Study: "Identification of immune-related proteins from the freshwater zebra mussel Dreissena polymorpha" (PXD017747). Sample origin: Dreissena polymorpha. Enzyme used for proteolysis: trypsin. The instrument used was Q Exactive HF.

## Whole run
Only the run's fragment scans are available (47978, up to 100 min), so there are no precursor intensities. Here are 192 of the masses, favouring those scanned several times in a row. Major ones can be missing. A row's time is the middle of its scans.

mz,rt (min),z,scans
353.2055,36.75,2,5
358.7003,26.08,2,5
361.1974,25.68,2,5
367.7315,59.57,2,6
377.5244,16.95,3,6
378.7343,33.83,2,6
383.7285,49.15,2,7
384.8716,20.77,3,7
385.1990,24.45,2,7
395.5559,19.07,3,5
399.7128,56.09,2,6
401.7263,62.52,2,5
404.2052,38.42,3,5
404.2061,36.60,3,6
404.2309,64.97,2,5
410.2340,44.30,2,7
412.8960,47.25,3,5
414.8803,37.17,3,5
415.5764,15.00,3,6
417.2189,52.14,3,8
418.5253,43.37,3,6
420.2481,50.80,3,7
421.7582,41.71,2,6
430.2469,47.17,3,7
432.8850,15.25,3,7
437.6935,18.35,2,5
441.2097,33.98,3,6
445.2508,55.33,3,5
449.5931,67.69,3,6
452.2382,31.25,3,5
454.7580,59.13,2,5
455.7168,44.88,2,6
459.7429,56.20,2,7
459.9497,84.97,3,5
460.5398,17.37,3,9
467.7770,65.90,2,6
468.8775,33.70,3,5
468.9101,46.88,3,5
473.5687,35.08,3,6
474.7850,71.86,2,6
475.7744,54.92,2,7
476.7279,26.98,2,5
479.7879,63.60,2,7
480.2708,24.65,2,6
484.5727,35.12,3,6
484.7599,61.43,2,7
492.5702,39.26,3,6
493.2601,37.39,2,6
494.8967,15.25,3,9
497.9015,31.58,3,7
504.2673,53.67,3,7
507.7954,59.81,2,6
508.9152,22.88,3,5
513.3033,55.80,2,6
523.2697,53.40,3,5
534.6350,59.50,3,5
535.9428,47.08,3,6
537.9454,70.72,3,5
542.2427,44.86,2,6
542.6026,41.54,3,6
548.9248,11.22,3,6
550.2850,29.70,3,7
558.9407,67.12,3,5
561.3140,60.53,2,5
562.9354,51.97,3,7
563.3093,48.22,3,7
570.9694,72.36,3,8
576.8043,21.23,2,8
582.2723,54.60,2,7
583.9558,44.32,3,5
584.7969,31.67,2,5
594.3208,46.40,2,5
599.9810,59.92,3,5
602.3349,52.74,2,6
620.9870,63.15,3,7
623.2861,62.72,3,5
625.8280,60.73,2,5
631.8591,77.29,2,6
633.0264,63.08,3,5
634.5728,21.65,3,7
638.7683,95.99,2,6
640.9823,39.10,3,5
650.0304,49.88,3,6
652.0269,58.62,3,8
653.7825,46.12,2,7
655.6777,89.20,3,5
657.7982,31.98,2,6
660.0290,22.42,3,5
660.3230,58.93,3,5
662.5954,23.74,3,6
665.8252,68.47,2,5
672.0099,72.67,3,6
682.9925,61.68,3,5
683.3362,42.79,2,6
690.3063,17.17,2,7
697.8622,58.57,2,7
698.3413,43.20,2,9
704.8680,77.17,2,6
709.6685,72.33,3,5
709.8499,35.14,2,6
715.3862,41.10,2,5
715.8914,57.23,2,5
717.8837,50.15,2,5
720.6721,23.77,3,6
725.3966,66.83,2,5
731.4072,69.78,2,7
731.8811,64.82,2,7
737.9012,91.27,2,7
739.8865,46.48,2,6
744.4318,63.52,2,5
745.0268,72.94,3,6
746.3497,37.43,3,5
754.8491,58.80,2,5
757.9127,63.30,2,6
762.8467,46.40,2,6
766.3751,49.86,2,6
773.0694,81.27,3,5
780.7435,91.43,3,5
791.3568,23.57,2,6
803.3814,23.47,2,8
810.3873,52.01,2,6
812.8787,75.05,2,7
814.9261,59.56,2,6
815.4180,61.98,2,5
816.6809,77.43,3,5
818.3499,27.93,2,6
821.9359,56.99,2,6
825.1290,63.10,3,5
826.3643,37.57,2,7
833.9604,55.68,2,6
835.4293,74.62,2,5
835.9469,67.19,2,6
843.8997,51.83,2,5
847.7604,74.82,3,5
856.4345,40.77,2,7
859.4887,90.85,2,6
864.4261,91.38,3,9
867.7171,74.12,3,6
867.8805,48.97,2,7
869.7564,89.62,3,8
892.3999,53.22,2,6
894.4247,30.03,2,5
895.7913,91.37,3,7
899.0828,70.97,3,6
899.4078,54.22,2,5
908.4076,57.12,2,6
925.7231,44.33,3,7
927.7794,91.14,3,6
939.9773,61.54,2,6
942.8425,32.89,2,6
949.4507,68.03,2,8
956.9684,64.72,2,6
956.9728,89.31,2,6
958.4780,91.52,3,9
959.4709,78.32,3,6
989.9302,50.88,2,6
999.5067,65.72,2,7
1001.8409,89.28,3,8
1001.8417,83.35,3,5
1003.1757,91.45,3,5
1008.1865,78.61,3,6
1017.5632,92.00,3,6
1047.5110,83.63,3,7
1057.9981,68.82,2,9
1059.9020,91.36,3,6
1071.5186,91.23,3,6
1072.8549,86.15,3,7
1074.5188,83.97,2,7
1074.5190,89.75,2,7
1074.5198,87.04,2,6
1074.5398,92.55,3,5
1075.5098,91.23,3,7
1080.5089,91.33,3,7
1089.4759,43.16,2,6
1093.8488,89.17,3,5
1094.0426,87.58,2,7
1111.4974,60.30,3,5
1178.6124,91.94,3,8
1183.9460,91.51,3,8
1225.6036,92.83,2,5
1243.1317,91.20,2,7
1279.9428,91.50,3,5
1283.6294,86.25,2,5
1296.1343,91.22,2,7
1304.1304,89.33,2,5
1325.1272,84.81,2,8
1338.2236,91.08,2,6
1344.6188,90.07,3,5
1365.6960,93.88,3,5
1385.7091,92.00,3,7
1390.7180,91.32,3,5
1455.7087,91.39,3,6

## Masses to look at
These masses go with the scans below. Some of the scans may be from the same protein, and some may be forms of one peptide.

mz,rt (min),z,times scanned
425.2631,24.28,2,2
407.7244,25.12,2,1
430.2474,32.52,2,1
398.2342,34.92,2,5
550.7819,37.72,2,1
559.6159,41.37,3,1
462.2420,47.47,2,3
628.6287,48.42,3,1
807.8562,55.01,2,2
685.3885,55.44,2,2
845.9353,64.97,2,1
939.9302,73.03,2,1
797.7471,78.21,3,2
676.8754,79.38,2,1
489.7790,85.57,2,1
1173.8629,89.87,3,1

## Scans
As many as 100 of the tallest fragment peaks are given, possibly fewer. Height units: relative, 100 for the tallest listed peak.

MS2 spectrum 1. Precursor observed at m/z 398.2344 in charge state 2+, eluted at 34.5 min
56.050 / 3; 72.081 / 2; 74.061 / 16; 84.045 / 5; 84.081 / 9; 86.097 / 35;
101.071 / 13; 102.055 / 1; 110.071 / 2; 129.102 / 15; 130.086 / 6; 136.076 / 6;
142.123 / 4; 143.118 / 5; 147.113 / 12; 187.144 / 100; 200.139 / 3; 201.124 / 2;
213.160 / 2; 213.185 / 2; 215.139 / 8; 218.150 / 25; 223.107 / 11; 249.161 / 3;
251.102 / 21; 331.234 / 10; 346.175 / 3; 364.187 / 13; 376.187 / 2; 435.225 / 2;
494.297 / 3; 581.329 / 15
Interpreted peaks:
147.113 → y_1
218.150 → y_2
331.234 → y_3
494.297 → y_4
581.329 → y_5
215.139 → b_2
129.102 → y_1-H2O
130.086 → y_1-NH3
200.139 → y_2-H2O
201.124 → y_2-NH3
74.061 → a_1
187.144 → a_2
223.107 → internal SY-CO
251.102 → internal SY
346.175 → internal LSY-H2O
364.187 → internal LSY
435.225 → internal SYIA
84.081 → immonium K-NH3
86.097 → immonium L/I
136.076 → immonium Y
Best match: TLSYIAK
P(correct): 99%
Protein: Uncharacterized protein (DPMN_187128, A0A9D4DMR7)

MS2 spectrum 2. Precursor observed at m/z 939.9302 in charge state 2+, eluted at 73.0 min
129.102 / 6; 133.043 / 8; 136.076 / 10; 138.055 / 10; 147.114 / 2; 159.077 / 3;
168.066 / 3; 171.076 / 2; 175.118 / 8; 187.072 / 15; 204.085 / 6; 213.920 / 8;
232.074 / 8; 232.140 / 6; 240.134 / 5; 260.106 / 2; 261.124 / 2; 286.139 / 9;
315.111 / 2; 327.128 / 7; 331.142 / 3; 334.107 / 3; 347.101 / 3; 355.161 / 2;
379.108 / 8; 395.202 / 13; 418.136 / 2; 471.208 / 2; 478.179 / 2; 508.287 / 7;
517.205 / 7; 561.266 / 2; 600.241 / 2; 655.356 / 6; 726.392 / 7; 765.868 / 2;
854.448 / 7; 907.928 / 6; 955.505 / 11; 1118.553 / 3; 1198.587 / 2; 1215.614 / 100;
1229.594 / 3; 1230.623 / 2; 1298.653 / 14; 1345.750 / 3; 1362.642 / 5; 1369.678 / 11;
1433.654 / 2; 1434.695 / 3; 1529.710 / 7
Interpreted peaks:
175.118 → y_1
232.140 → y_2
395.202 → y_3
508.287 → y_4
655.356 → y_5
726.392 → y_6
854.448 → y_7
955.505 → y_8
1118.553 → y_9
1215.614 → y_10
1362.642 → y_11
187.072 → b_2
286.139 → b_3
517.205 → b_5
1198.587 → y_10-NH3
1298.653 → y_11-CH4SO
1369.678 → y_12-CH4SO
1529.710 → y_13-CH4SO
600.241 → b_6-CH4SO
159.077 → a_2
907.928 → prec-CH4SO²⁺
232.074 → internal C[+57.0215]A
260.106 → internal VC[+57.0215]
261.124 → internal PY
331.142 → internal AVC[+57.0215]
379.108 → internal C[+57.0215]AM[+15.9949]
478.179 → internal VC[+57.0215]AM[+15.9949]
561.266 → internal PYTQA
133.043 → immonium C(cam)
136.076 → immonium Y
Best match: DAVC[+57.0215]AM[+15.9949]PYTQAFIYGR
P(correct): 99%
Protein: Uncharacterized protein (DPMN_045243, A0A9D4D5V9)

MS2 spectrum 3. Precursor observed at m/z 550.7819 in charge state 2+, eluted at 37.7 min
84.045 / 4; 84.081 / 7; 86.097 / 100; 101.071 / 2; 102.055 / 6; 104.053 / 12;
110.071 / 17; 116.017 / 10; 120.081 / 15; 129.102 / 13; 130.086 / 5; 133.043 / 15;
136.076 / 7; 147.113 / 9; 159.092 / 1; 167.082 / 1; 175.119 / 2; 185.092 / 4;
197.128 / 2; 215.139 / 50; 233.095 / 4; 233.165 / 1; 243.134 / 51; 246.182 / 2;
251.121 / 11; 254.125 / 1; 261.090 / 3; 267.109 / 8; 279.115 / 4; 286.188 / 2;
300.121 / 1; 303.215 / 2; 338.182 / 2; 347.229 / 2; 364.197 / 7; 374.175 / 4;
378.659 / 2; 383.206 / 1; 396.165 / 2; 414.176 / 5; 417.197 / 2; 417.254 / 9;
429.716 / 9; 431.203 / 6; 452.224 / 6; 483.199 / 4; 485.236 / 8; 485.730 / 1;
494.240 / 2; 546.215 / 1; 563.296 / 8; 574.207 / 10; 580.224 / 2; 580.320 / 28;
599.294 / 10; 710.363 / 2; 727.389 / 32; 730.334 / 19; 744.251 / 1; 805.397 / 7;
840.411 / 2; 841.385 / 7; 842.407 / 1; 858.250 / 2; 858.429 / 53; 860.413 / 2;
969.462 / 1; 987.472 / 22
Interpreted peaks:
147.113 → y_1
303.215 → y_2
417.254 → y_3
580.320 → y_4
727.389 → y_5
364.197 → y_5²⁺
858.429 → y_6
429.716 → y_6²⁺
987.472 → y_7
494.240 → y_7²⁺
243.134 → b_2
374.175 → b_3
129.102 → y_1-H2O
130.086 → y_1-NH3
286.188 → y_2-NH3
563.296 → y_4-NH3
710.363 → y_5-NH3
969.462 → y_7-H2O
485.236 → y_7-H2O²⁺
485.730 → y_7-NH3²⁺
215.139 → a_2
233.095 → internal EM-CO
251.121 → internal MF-CO
261.090 → internal EM
279.115 → internal MF
84.045 → immonium E-H2O
84.081 → immonium K-NH3
86.097 → immonium L/I
102.055 → immonium E
104.053 → immonium M
120.081 → immonium F
136.076 → immonium Y
Best match: IEMFYNRK
P(correct): 99%
Protein: Uncharacterized protein (DPMN_187128, A0A9D4DMR7)

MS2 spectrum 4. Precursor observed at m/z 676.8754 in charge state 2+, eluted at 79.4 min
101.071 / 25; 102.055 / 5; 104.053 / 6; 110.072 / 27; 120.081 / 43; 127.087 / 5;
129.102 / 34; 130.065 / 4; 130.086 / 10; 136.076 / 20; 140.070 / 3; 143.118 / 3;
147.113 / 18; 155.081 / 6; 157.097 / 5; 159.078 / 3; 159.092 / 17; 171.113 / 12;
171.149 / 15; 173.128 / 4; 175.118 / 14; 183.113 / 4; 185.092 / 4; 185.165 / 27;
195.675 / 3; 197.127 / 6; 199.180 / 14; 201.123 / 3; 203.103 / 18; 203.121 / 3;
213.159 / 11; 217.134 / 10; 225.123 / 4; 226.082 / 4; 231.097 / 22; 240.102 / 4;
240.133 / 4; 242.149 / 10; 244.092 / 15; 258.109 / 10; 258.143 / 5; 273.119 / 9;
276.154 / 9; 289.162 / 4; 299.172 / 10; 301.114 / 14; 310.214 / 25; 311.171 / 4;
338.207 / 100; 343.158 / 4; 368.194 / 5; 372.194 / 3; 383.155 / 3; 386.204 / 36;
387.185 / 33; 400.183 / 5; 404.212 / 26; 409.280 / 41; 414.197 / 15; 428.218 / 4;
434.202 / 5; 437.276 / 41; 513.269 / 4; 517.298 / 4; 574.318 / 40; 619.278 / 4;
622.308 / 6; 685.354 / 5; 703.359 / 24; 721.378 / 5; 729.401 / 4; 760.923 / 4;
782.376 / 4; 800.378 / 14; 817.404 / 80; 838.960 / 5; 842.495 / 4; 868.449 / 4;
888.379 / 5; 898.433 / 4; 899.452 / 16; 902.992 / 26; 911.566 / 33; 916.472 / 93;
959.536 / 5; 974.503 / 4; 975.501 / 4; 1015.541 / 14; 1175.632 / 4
Interpreted peaks:
147.113 → y_1
276.154 → y_2
404.212 → y_3
517.298 → y_4
574.318 → y_5
703.359 → y_6
817.404 → y_7
916.472 → y_8
1015.541 → y_9
225.123 → b_2
338.207 → b_3
437.276 → b_4
129.102 → y_1-H2O
130.086 → y_1-NH3
258.143 → y_2-H2O
386.204 → y_3-H2O
387.185 → y_3-NH3
685.354 → y_6-H2O
800.378 → y_7-NH3
899.452 → y_8-NH3
197.127 → a_2
310.214 → a_3
409.280 → a_4
143.118 → internal GI-CO
171.113 → internal GI
185.165 → internal LV-CO
213.159 → internal LV
226.082 → internal NE-H2O
242.149 → internal IQ
244.092 → internal NE
258.109 → internal QE
299.172 → internal GIQ
301.114 → internal NEG
343.158 → internal VNE
400.183 → internal VNEG
414.197 → internal NEGI
101.071 → immonium Q
102.055 → immonium E
Best match: [-17.0265]-QLLVVNEGIQEK
P(correct): 99%
Protein: Uncharacterized protein (DPMN_187128, A0A9D4DMR7)

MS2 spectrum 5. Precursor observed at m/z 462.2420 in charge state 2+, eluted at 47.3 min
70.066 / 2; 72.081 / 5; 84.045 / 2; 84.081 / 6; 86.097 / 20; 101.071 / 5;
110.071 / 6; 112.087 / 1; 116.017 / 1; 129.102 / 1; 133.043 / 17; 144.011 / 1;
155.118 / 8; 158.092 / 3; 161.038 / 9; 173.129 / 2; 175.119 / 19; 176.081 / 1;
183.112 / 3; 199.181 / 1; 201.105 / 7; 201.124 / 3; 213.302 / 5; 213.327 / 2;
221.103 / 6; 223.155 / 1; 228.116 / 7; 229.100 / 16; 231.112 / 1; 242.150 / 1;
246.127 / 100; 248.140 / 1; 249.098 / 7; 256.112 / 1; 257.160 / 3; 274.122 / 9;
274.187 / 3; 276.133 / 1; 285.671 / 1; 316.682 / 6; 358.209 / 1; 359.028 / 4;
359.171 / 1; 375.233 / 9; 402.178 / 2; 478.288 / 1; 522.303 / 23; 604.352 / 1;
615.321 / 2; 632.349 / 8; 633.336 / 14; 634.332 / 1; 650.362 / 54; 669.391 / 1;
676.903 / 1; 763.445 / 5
Interpreted peaks:
175.119 → y_1
274.187 → y_2
375.233 → y_3
522.303 → y_4
650.362 → y_5
763.445 → y_6
274.122 → b_2
402.178 → b_3
158.092 → y_1-NH3
257.160 → y_2-NH3
358.209 → y_3-NH3
632.349 → y_5-H2O
633.336 → y_5-NH3
316.682 → y_5-H2O²⁺
256.112 → b_2-H2O
133.043 → a_1
246.127 → a_2
173.129 → internal TV-CO
183.112 → internal TV-H2O
201.124 → internal TV
242.150 → internal IQ
248.140 → internal QF-CO
276.133 → internal QF
72.081 → immonium V
84.045 → immonium Q-NH3
86.097 → immonium L/I
101.071 → immonium Q
112.087 → immonium R-NH3
Best match: C[+57.0215]IQFTVR
P(correct): 99%
Protein: Uncharacterized protein (DPMN_187128, A0A9D4DMR7)

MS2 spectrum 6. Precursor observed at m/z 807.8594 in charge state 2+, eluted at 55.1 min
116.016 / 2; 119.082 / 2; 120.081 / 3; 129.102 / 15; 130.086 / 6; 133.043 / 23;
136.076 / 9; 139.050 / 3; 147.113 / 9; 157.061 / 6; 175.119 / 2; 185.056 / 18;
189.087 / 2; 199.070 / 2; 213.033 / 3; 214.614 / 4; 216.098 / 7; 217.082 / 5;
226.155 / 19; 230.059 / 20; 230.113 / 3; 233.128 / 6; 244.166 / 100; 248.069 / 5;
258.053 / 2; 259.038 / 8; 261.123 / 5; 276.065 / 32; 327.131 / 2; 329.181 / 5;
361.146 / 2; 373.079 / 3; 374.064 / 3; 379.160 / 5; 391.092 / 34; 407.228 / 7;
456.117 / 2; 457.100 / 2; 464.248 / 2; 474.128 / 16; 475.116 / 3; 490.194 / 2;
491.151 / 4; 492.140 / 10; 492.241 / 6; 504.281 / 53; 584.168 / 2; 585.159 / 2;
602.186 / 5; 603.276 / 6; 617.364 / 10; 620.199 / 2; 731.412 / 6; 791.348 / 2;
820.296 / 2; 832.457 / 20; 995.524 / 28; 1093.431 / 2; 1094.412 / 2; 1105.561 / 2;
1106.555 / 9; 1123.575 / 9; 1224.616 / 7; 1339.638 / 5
Interpreted peaks:
147.113 → y_1
244.166 → y_2
407.228 → y_3
504.281 → y_4
617.364 → y_5
731.412 → y_6
832.457 → y_7
995.524 → y_8
1123.575 → y_9
1224.616 → y_10
276.065 → b_2
391.092 → b_3
492.140 → b_4
620.199 → b_5
129.102 → y_1-H2O
130.086 → y_1-NH3
226.155 → y_2-H2O
1105.561 → y_9-H2O
1106.555 → y_9-NH3
258.053 → b_2-H2O
373.079 → b_3-H2O
474.128 → b_4-H2O
602.186 → b_5-H2O
1093.431 → b_9-H2O
1094.412 → b_9-NH3
133.043 → a_1
248.069 → a_2
189.087 → internal DT-CO
199.070 → internal DT-H2O
216.098 → internal TN
217.082 → internal DT
230.113 → internal TQ
233.128 → internal PY-CO
261.123 → internal PY
329.181 → internal TNL
379.160 → internal YTN
136.076 → immonium Y
Best match: C[+57.0215]DDTQYTNLPYPK
P(correct): 99%
Protein: Uncharacterized protein (DPMN_045243, A0A9D4D5V9)

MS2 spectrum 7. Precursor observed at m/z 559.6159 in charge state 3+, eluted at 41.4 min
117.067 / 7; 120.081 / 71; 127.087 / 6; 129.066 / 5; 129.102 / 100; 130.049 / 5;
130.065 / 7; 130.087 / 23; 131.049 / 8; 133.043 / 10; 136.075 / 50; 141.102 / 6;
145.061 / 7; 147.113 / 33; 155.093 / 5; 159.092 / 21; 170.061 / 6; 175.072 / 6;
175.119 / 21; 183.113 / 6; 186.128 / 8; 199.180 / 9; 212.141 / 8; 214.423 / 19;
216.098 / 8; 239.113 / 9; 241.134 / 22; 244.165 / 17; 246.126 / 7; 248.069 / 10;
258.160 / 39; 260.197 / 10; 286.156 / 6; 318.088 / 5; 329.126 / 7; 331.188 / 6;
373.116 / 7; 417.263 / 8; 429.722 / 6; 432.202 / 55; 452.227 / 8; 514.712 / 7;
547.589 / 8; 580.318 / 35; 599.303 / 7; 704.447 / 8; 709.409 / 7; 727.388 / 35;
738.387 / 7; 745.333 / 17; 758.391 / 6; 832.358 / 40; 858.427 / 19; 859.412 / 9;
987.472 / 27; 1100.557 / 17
Interpreted peaks:
147.113 → y_1
580.318 → y_4
727.388 → y_5
858.427 → y_6
429.722 → y_6²⁺
987.472 → y_7
1100.557 → y_8
145.061 → b_2
129.102 → y_1-H2O
130.087 → y_1-NH3
117.067 → a_2
120.081 → immonium F
136.075 → immonium Y
Best match: GSGVM[+15.9949]KIEMFYNRK with an M+1 precursor
P(correct): 99%
Protein: Uncharacterized protein (DPMN_187128, A0A9D4DMR7)

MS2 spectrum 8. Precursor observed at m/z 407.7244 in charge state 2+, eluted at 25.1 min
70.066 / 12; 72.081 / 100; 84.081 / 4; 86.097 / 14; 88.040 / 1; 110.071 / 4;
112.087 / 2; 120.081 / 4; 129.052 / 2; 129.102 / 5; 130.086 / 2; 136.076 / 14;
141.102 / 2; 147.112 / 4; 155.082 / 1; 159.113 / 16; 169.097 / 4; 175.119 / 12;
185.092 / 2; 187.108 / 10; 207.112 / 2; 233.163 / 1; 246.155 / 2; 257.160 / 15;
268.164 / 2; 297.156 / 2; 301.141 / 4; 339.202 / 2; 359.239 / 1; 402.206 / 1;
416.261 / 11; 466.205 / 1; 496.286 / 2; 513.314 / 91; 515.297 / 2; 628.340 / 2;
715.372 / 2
Interpreted peaks:
175.119 → y_1
246.155 → y_2
359.239 → y_3
416.261 → y_4
513.314 → y_5
257.160 → y_5²⁺
628.340 → y_6
715.372 → y_7
187.108 → b_2
496.286 → y_5-NH3
169.097 → b_2-H2O
159.113 → a_2
155.082 → internal PG
268.164 → internal PGL
339.202 → internal PGLA
70.066 → immonium P
72.081 → immonium V
86.097 → immonium L/I
88.040 → immonium D
112.087 → immonium R-NH3
Best match: VSDPGLAR
P(correct): 99%
Protein: Uncharacterized protein (DPMN_045243, A0A9D4D5V9)

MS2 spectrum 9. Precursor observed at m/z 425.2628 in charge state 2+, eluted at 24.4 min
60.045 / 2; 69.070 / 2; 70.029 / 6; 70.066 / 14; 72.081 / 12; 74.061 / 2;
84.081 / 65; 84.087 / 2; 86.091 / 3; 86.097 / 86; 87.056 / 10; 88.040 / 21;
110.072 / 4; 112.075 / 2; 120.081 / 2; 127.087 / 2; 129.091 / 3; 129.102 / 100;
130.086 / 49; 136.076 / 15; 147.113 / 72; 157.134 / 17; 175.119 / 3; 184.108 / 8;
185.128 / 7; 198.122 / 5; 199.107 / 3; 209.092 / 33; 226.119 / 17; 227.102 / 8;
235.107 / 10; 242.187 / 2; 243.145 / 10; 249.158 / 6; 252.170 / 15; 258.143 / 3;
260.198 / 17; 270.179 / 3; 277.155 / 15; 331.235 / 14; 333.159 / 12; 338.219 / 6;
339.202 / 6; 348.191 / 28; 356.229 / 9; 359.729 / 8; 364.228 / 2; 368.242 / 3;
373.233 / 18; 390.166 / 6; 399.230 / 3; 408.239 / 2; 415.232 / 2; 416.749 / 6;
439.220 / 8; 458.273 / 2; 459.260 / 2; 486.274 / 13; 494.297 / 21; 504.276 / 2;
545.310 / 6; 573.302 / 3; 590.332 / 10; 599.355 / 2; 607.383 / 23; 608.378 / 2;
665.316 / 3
Interpreted peaks:
147.113 → y_1
260.198 → y_2
331.235 → y_3
494.297 → y_4
607.383 → y_5
368.242 → y_6²⁺
243.145 → b_2
356.229 → b_3
590.332 → b_5
129.102 → y_1-H2O
130.086 → y_1-NH3
242.187 → y_2-H2O
359.729 → y_6-NH3²⁺
226.119 → b_2-NH3
338.219 → b_3-H2O
339.202 → b_3-NH3
573.302 → b_5-NH3
87.056 → a_1
416.749 → prec-NH3²⁺
157.134 → internal AI-CO
185.128 → internal AI
235.107 → internal YA
249.158 → internal LY-CO
277.155 → internal LY
348.191 → internal LYA
84.081 → immonium K-NH3
86.097 → immonium L/I
136.076 → immonium Y
Best match: NKLYAIK
P(correct): 99%
Protein: Uncharacterized protein (DPMN_187128, A0A9D4DMR7)

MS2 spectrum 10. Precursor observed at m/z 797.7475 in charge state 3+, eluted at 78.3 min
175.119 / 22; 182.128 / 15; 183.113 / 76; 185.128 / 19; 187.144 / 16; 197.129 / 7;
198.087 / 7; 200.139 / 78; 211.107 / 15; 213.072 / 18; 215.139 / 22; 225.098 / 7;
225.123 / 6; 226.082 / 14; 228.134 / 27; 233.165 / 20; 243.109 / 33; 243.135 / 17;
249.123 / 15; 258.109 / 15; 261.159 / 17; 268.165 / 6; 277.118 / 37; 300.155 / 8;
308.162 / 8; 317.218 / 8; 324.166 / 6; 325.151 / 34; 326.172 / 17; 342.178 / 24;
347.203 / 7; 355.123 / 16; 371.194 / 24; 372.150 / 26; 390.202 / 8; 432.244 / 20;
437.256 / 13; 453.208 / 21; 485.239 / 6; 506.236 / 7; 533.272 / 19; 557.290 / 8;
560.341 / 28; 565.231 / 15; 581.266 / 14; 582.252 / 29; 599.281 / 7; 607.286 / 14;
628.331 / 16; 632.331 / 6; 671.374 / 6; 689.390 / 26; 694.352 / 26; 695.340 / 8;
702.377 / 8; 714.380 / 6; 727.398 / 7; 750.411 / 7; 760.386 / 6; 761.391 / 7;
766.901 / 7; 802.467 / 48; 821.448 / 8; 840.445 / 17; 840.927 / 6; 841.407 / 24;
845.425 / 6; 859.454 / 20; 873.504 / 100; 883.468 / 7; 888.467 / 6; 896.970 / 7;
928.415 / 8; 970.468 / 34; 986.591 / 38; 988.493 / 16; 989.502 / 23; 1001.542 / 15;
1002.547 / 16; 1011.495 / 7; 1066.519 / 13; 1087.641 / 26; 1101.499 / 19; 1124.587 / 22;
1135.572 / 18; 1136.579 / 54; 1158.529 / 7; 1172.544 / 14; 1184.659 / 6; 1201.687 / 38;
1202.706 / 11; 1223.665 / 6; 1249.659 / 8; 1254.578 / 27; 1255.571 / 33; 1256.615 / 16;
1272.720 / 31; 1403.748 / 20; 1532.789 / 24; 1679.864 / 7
Interpreted peaks:
175.119 → y_1
1201.687 → y_11
1272.720 → y_12
1403.748 → y_13
702.377 → y_13²⁺
1532.789 → y_14
766.901 → y_14²⁺
1679.864 → y_15
840.445 → y_15²⁺
896.970 → y_16²⁺
228.134 → b_2
342.178 → b_3
599.281 → b_5
628.331 → y_6-H2O
1184.659 → y_11-NH3
888.467 → y_16-NH3²⁺
211.107 → b_2-NH3
324.166 → b_3-H2O
325.151 → b_3-NH3
453.208 → b_4-NH3
581.266 → b_5-H2O
582.252 → b_5-NH3
694.352 → b_6-H2O
695.340 → b_6-NH3
841.407 → b_7-H2O
970.468 → b_8-H2O
1101.499 → b_9-H2O
1172.544 → b_10-H2O
200.139 → a_2
372.150 → internal NQE
390.202 → internal ELF
Best match: QVNQELFEMALKVSQASLAQ[+0.9840]R
P(correct): 45%
Could also be: QVNQELFEMALKVSQ[+0.9840]ASLAQR (confidence 40%)
The site of the modification is ambiguous.
Protein: Uncharacterized protein (DPMN_187128, A0A9D4DMR7)

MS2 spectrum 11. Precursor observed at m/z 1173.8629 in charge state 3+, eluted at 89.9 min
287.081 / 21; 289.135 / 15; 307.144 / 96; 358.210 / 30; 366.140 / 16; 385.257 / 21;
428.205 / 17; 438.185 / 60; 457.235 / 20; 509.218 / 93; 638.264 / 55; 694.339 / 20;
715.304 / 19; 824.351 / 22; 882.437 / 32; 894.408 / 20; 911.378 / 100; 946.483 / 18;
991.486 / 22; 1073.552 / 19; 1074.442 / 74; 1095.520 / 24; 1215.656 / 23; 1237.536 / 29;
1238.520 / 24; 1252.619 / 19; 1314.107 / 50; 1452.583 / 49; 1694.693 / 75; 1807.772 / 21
Interpreted peaks:
307.144 → y_2
438.185 → y_3
509.218 → y_4
638.264 → y_5
824.351 → y_6
911.378 → y_7
1074.442 → y_8
1452.583 → y_11
1694.693 → y_14
1807.772 → y_15
1237.536 → b_11
289.135 → y_2-H2O
715.304 → b_7-H2O
Best match: VTGSC[+57.0215]LDFIDEFAKELGGQNTYYSWEAMC[+57.0215]K
P(correct): 90%
Protein: Uncharacterized protein (DPMN_045243, A0A9D4D5V9)

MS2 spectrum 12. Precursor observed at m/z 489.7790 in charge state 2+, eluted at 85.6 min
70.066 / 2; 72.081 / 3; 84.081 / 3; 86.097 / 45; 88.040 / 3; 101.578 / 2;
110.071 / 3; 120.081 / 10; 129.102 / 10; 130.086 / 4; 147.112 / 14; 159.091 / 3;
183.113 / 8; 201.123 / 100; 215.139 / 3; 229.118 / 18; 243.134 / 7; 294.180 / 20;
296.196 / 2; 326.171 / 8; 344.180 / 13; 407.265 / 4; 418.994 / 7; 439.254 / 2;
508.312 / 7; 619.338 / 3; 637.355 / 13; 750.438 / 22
Interpreted peaks:
147.112 → y_1
294.180 → y_2
407.265 → y_3
508.312 → y_4
637.355 → y_5
750.438 → y_6
229.118 → b_2
129.102 → y_1-H2O
130.086 → y_1-NH3
619.338 → y_5-H2O
201.123 → a_2
215.139 → internal TI
243.134 → internal LE
326.171 → internal LET-H2O
344.180 → internal LET
72.081 → immonium V
84.081 → immonium K-NH3
86.097 → immonium L/I
120.081 → immonium F
Best match: EVLETIFK
P(correct): 50%
Could also be: EVLETLFK (confidence 50%)
The I/L forms fit the peaks equally well.
Protein: Gamma-tubulin complex component (DPMN_042992, A0A9D4D207)

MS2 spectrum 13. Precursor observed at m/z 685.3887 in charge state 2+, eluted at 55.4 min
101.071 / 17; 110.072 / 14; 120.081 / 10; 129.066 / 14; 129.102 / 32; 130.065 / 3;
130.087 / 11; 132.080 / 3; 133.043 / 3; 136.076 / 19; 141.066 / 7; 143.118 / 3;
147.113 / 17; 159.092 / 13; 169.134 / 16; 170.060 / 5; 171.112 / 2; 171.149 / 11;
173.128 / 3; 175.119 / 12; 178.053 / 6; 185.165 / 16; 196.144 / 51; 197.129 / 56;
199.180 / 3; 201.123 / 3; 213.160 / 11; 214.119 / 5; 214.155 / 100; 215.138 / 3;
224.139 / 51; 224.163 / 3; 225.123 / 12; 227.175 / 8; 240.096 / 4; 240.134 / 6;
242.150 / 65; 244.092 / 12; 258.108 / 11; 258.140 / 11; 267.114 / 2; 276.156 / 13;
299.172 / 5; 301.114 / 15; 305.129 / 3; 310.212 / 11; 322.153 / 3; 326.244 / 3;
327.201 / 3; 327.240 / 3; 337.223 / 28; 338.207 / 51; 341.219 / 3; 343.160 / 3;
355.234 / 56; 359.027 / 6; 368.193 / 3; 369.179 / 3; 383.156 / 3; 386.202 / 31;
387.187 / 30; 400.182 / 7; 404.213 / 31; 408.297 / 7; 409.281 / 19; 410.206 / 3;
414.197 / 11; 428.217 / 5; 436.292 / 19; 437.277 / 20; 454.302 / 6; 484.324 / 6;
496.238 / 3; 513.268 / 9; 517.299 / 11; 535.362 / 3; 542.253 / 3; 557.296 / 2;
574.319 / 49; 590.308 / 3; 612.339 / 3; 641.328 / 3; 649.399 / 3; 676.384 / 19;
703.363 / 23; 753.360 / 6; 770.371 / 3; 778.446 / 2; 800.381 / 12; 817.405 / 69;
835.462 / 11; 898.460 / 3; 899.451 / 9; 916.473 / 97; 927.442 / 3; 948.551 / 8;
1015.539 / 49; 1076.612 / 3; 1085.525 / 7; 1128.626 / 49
Compared with scan 4, this peptide measures about 17.03 Da heavier. The peaks in common include that scan's y_2, y_3, y_4, y_5, y_6, y_7, y_8 and y_9. Shifted by that mass: scan 4's b_2 to 242.150, b_3 to 355.234, b_4 to 454.302.
Interpreted peaks:
147.113 → y_1
276.156 → y_2
404.213 → y_3
517.299 → y_4
574.319 → y_5
703.363 → y_6
817.405 → y_7
916.473 → y_8
1015.539 → y_9
1128.626 → y_10
242.150 → b_2
355.234 → b_3
454.302 → b_4
129.102 → y_1-H2O
130.087 → y_1-NH3
386.202 → y_3-H2O
387.187 → y_3-NH3
557.296 → y_5-NH3
800.381 → y_7-NH3
898.460 → y_8-H2O
899.451 → y_8-NH3
224.139 → b_2-H2O
225.123 → b_2-NH3
337.223 → b_3-H2O
338.207 → b_3-NH3
436.292 → b_4-H2O
437.277 → b_4-NH3
535.362 → b_5-H2O
649.399 → b_6-H2O
778.446 → b_7-H2O
835.462 → b_8-H2O
948.551 → b_9-H2O
1076.612 → b_10-H2O
101.071 → a_1
214.155 → a_2
327.240 → a_3
676.384 → prec-H2O²⁺
143.118 → internal GI-CO
171.112 → internal GI
185.165 → internal LV-CO
199.180 → internal LL-CO
213.160 → internal LV
214.119 → internal VN
227.175 → internal LL
240.096 → internal QE-H2O
244.092 → internal NE
258.108 → internal QE
299.172 → internal GIQ
301.114 → internal NEG
326.244 → internal LLV
343.160 → internal VNE
400.182 → internal VNEG
414.197 → internal NEGI
428.217 → internal EGIQ
Best match: QLLVVNEGIQEK
P(correct): 99%
Protein: Uncharacterized protein (DPMN_187128, A0A9D4DMR7)

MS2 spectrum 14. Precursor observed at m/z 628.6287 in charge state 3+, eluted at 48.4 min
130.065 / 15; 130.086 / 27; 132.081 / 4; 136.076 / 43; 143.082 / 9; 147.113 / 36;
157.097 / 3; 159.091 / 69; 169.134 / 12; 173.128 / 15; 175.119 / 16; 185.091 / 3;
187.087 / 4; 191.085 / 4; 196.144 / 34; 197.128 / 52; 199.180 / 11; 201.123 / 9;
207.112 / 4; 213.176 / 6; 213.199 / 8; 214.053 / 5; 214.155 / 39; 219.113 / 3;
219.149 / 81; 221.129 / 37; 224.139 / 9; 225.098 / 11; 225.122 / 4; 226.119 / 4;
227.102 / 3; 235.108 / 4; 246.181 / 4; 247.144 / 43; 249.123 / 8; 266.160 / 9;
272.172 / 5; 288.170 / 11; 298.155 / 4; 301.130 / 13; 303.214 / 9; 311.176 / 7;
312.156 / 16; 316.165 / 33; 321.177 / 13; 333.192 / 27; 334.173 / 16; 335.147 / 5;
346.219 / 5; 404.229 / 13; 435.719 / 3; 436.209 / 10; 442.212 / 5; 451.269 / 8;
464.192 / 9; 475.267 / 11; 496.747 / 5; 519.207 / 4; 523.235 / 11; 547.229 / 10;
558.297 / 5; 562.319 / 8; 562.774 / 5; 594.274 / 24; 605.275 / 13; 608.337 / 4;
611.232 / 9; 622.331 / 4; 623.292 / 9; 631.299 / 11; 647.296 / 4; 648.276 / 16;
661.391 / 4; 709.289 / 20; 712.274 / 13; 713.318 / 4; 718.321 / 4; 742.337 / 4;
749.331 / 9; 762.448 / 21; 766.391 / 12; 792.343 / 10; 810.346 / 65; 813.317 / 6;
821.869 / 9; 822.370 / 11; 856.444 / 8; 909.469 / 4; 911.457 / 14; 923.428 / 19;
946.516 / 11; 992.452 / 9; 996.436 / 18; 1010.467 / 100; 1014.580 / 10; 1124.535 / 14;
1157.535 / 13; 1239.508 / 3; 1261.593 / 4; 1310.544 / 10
Interpreted peaks:
147.113 → y_1
333.192 → y_2
404.229 → y_3
475.267 → y_4
622.331 → y_5
766.391 → y_7
996.436 → y_9
1124.535 → y_10
562.774 → y_10²⁺
1261.593 → y_11
631.299 → y_11²⁺
821.869 → y_14²⁺
623.292 → b_5
130.086 → y_1-NH3
316.165 → y_2-NH3
224.139 → b_2-H2O
225.122 → b_2-NH3
311.176 → b_3-H2O
312.156 → b_3-NH3
442.212 → b_4-H2O
605.275 → b_5-H2O
742.337 → b_6-H2O
435.719 → b_7-H2O²⁺
436.209 → b_7-NH3²⁺
214.155 → a_2
136.076 → immonium Y
159.091 → immonium W
822.370 → y_14²⁺ M+1
Best match: QISMYHKDDGSFAAWK
P(correct): 99%
Protein: Uncharacterized protein (DPMN_187128, A0A9D4DMR7)

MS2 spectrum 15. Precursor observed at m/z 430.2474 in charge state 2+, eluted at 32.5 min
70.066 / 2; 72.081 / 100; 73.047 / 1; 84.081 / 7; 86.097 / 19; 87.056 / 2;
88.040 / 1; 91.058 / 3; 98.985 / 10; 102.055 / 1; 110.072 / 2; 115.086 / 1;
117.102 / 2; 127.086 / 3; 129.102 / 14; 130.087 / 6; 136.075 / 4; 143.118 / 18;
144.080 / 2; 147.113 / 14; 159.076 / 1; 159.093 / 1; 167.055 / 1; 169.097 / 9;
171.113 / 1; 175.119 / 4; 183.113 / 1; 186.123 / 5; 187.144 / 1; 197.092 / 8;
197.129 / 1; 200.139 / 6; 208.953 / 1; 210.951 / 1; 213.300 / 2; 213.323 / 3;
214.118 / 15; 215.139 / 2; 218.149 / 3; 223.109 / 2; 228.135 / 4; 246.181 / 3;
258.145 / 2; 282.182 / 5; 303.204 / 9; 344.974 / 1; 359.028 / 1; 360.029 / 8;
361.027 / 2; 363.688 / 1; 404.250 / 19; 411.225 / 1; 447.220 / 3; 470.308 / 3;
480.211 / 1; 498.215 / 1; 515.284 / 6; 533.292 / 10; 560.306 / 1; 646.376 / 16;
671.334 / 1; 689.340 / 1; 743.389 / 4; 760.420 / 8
Interpreted peaks:
147.113 → y_1
246.181 → y_2
303.204 → y_3
404.250 → y_4
533.292 → y_5
646.376 → y_6
760.420 → y_7
214.118 → b_2
129.102 → y_1-H2O
130.087 → y_1-NH3
515.284 → y_5-H2O
258.145 → y_5-H2O²⁺
743.389 → y_7-NH3
197.092 → b_2-NH3
186.123 → a_2
159.076 → internal TG
200.139 → internal NL-CO
228.135 → internal NL
72.081 → immonium V
84.081 → immonium K-NH3
86.097 → immonium L/I
87.056 → immonium N
102.055 → immonium E
Best match: VNLETGVK
P(correct): 99%
Protein: Uncharacterized protein (DPMN_187128, A0A9D4DMR7)

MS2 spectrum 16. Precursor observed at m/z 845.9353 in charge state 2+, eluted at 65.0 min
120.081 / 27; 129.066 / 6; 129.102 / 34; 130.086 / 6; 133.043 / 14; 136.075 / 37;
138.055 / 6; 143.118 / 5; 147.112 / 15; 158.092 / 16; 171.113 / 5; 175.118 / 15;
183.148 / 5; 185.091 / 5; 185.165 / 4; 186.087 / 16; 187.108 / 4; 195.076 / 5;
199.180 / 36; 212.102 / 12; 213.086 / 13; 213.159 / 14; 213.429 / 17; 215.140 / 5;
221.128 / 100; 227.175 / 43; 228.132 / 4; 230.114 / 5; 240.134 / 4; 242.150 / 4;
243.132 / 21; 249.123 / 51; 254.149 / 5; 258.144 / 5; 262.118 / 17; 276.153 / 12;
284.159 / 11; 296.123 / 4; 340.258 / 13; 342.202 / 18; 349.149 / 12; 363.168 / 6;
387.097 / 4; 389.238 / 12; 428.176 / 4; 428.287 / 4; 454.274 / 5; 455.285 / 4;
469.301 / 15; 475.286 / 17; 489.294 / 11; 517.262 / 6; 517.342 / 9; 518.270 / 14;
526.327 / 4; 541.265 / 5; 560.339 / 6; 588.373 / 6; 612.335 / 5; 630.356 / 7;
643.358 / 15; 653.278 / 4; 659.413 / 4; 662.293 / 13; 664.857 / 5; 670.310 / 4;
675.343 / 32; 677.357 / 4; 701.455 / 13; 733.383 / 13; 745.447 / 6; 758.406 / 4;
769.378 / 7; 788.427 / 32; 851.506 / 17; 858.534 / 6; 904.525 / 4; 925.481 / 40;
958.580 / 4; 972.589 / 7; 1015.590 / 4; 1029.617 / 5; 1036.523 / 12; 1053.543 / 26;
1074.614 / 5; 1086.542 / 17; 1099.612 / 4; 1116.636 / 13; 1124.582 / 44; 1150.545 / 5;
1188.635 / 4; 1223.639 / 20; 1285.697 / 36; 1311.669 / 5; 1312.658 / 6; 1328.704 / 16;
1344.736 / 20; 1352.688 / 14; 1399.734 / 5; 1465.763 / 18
Interpreted peaks:
147.112 → y_1
276.153 → y_2
389.238 → y_3
560.339 → y_4
659.413 → y_5
1015.590 → y_8
1116.636 → y_9
1328.704 → y_11
664.857 → y_11²⁺
249.123 → b_2
363.168 → b_3
129.102 → y_1-H2O
130.086 → y_1-NH3
258.144 → y_2-H2O
1099.612 → y_9-NH3
1311.669 → y_11-NH3
221.128 → a_2
342.202 → internal LEV
428.176 → internal NPDT
120.081 → immonium F
Best match: TFNPDTNLEVK[+43.0058]IEK
P(correct): 85%
Protein: Uncharacterized protein (DPMN_187128, A0A9D4DMR7)

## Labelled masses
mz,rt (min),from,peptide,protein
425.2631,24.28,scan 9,NKLYAIK,Uncharacterized protein (A0A9D4DMR7)
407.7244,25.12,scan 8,VSDPGLAR,Uncharacterized protein (A0A9D4D5V9)
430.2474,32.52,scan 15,VNLETGVK,Uncharacterized protein (A0A9D4DMR7)
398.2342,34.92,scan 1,TLSYIAK,Uncharacterized protein (A0A9D4DMR7)
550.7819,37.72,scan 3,IEMFYNRK,Uncharacterized protein (A0A9D4DMR7)
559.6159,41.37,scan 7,GSGVM[+15.9949]KIEMFYNRK with an M+1 precursor,Uncharacterized protein (A0A9D4DMR7)
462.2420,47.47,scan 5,C[+57.0215]IQFTVR,Uncharacterized protein (A0A9D4DMR7)
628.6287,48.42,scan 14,QISMYHKDDGSFAAWK,Uncharacterized protein (A0A9D4DMR7)
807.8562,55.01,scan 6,C[+57.0215]DDTQYTNLPYPK,Uncharacterized protein (A0A9D4D5V9)
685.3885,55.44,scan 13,QLLVVNEGIQEK,Uncharacterized protein (A0A9D4DMR7)
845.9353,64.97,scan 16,TFNPDTNLEVK[+43.0058]IEK,Uncharacterized protein (A0A9D4DMR7)
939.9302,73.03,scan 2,DAVC[+57.0215]AM[+15.9949]PYTQAFIYGR,Uncharacterized protein (A0A9D4D5V9)
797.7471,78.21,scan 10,QVNQELFEMALKVSQASLAQ[+0.9840]R (site uncertain),Uncharacterized protein (A0A9D4DMR7)
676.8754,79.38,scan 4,[-17.0265]-QLLVVNEGIQEK,Uncharacterized protein (A0A9D4DMR7)
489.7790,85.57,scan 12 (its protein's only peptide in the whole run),EVLETIFK (I or L uncertain),Gamma-tubulin complex component (A0A9D4D207) (rests on one peptide)
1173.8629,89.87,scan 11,VTGSC[+57.0215]LDFIDEFAKELGGQNTYYSWEAMC[+57.0215]K,Uncharacterized protein (A0A9D4D5V9)

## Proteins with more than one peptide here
- Scans 1, 3, 4, 5, 7, 9, 10, 13, 14, 15 and 16: 10 peptides of Uncharacterized protein (DPMN_187128, A0A9D4DMR7). These scans cover residues 148-159, 286-301, 336-342, 441-447, 523-536, 575-588, 662-668, 683-690 and 799-819 of its 957 residues.
- Scans 2, 6, 8 and 11: 4 peptides of Uncharacterized protein (DPMN_045243, A0A9D4D5V9). These scans cover residues 30-45, 54-66, 87-116 and 171-178 of its 250 residues.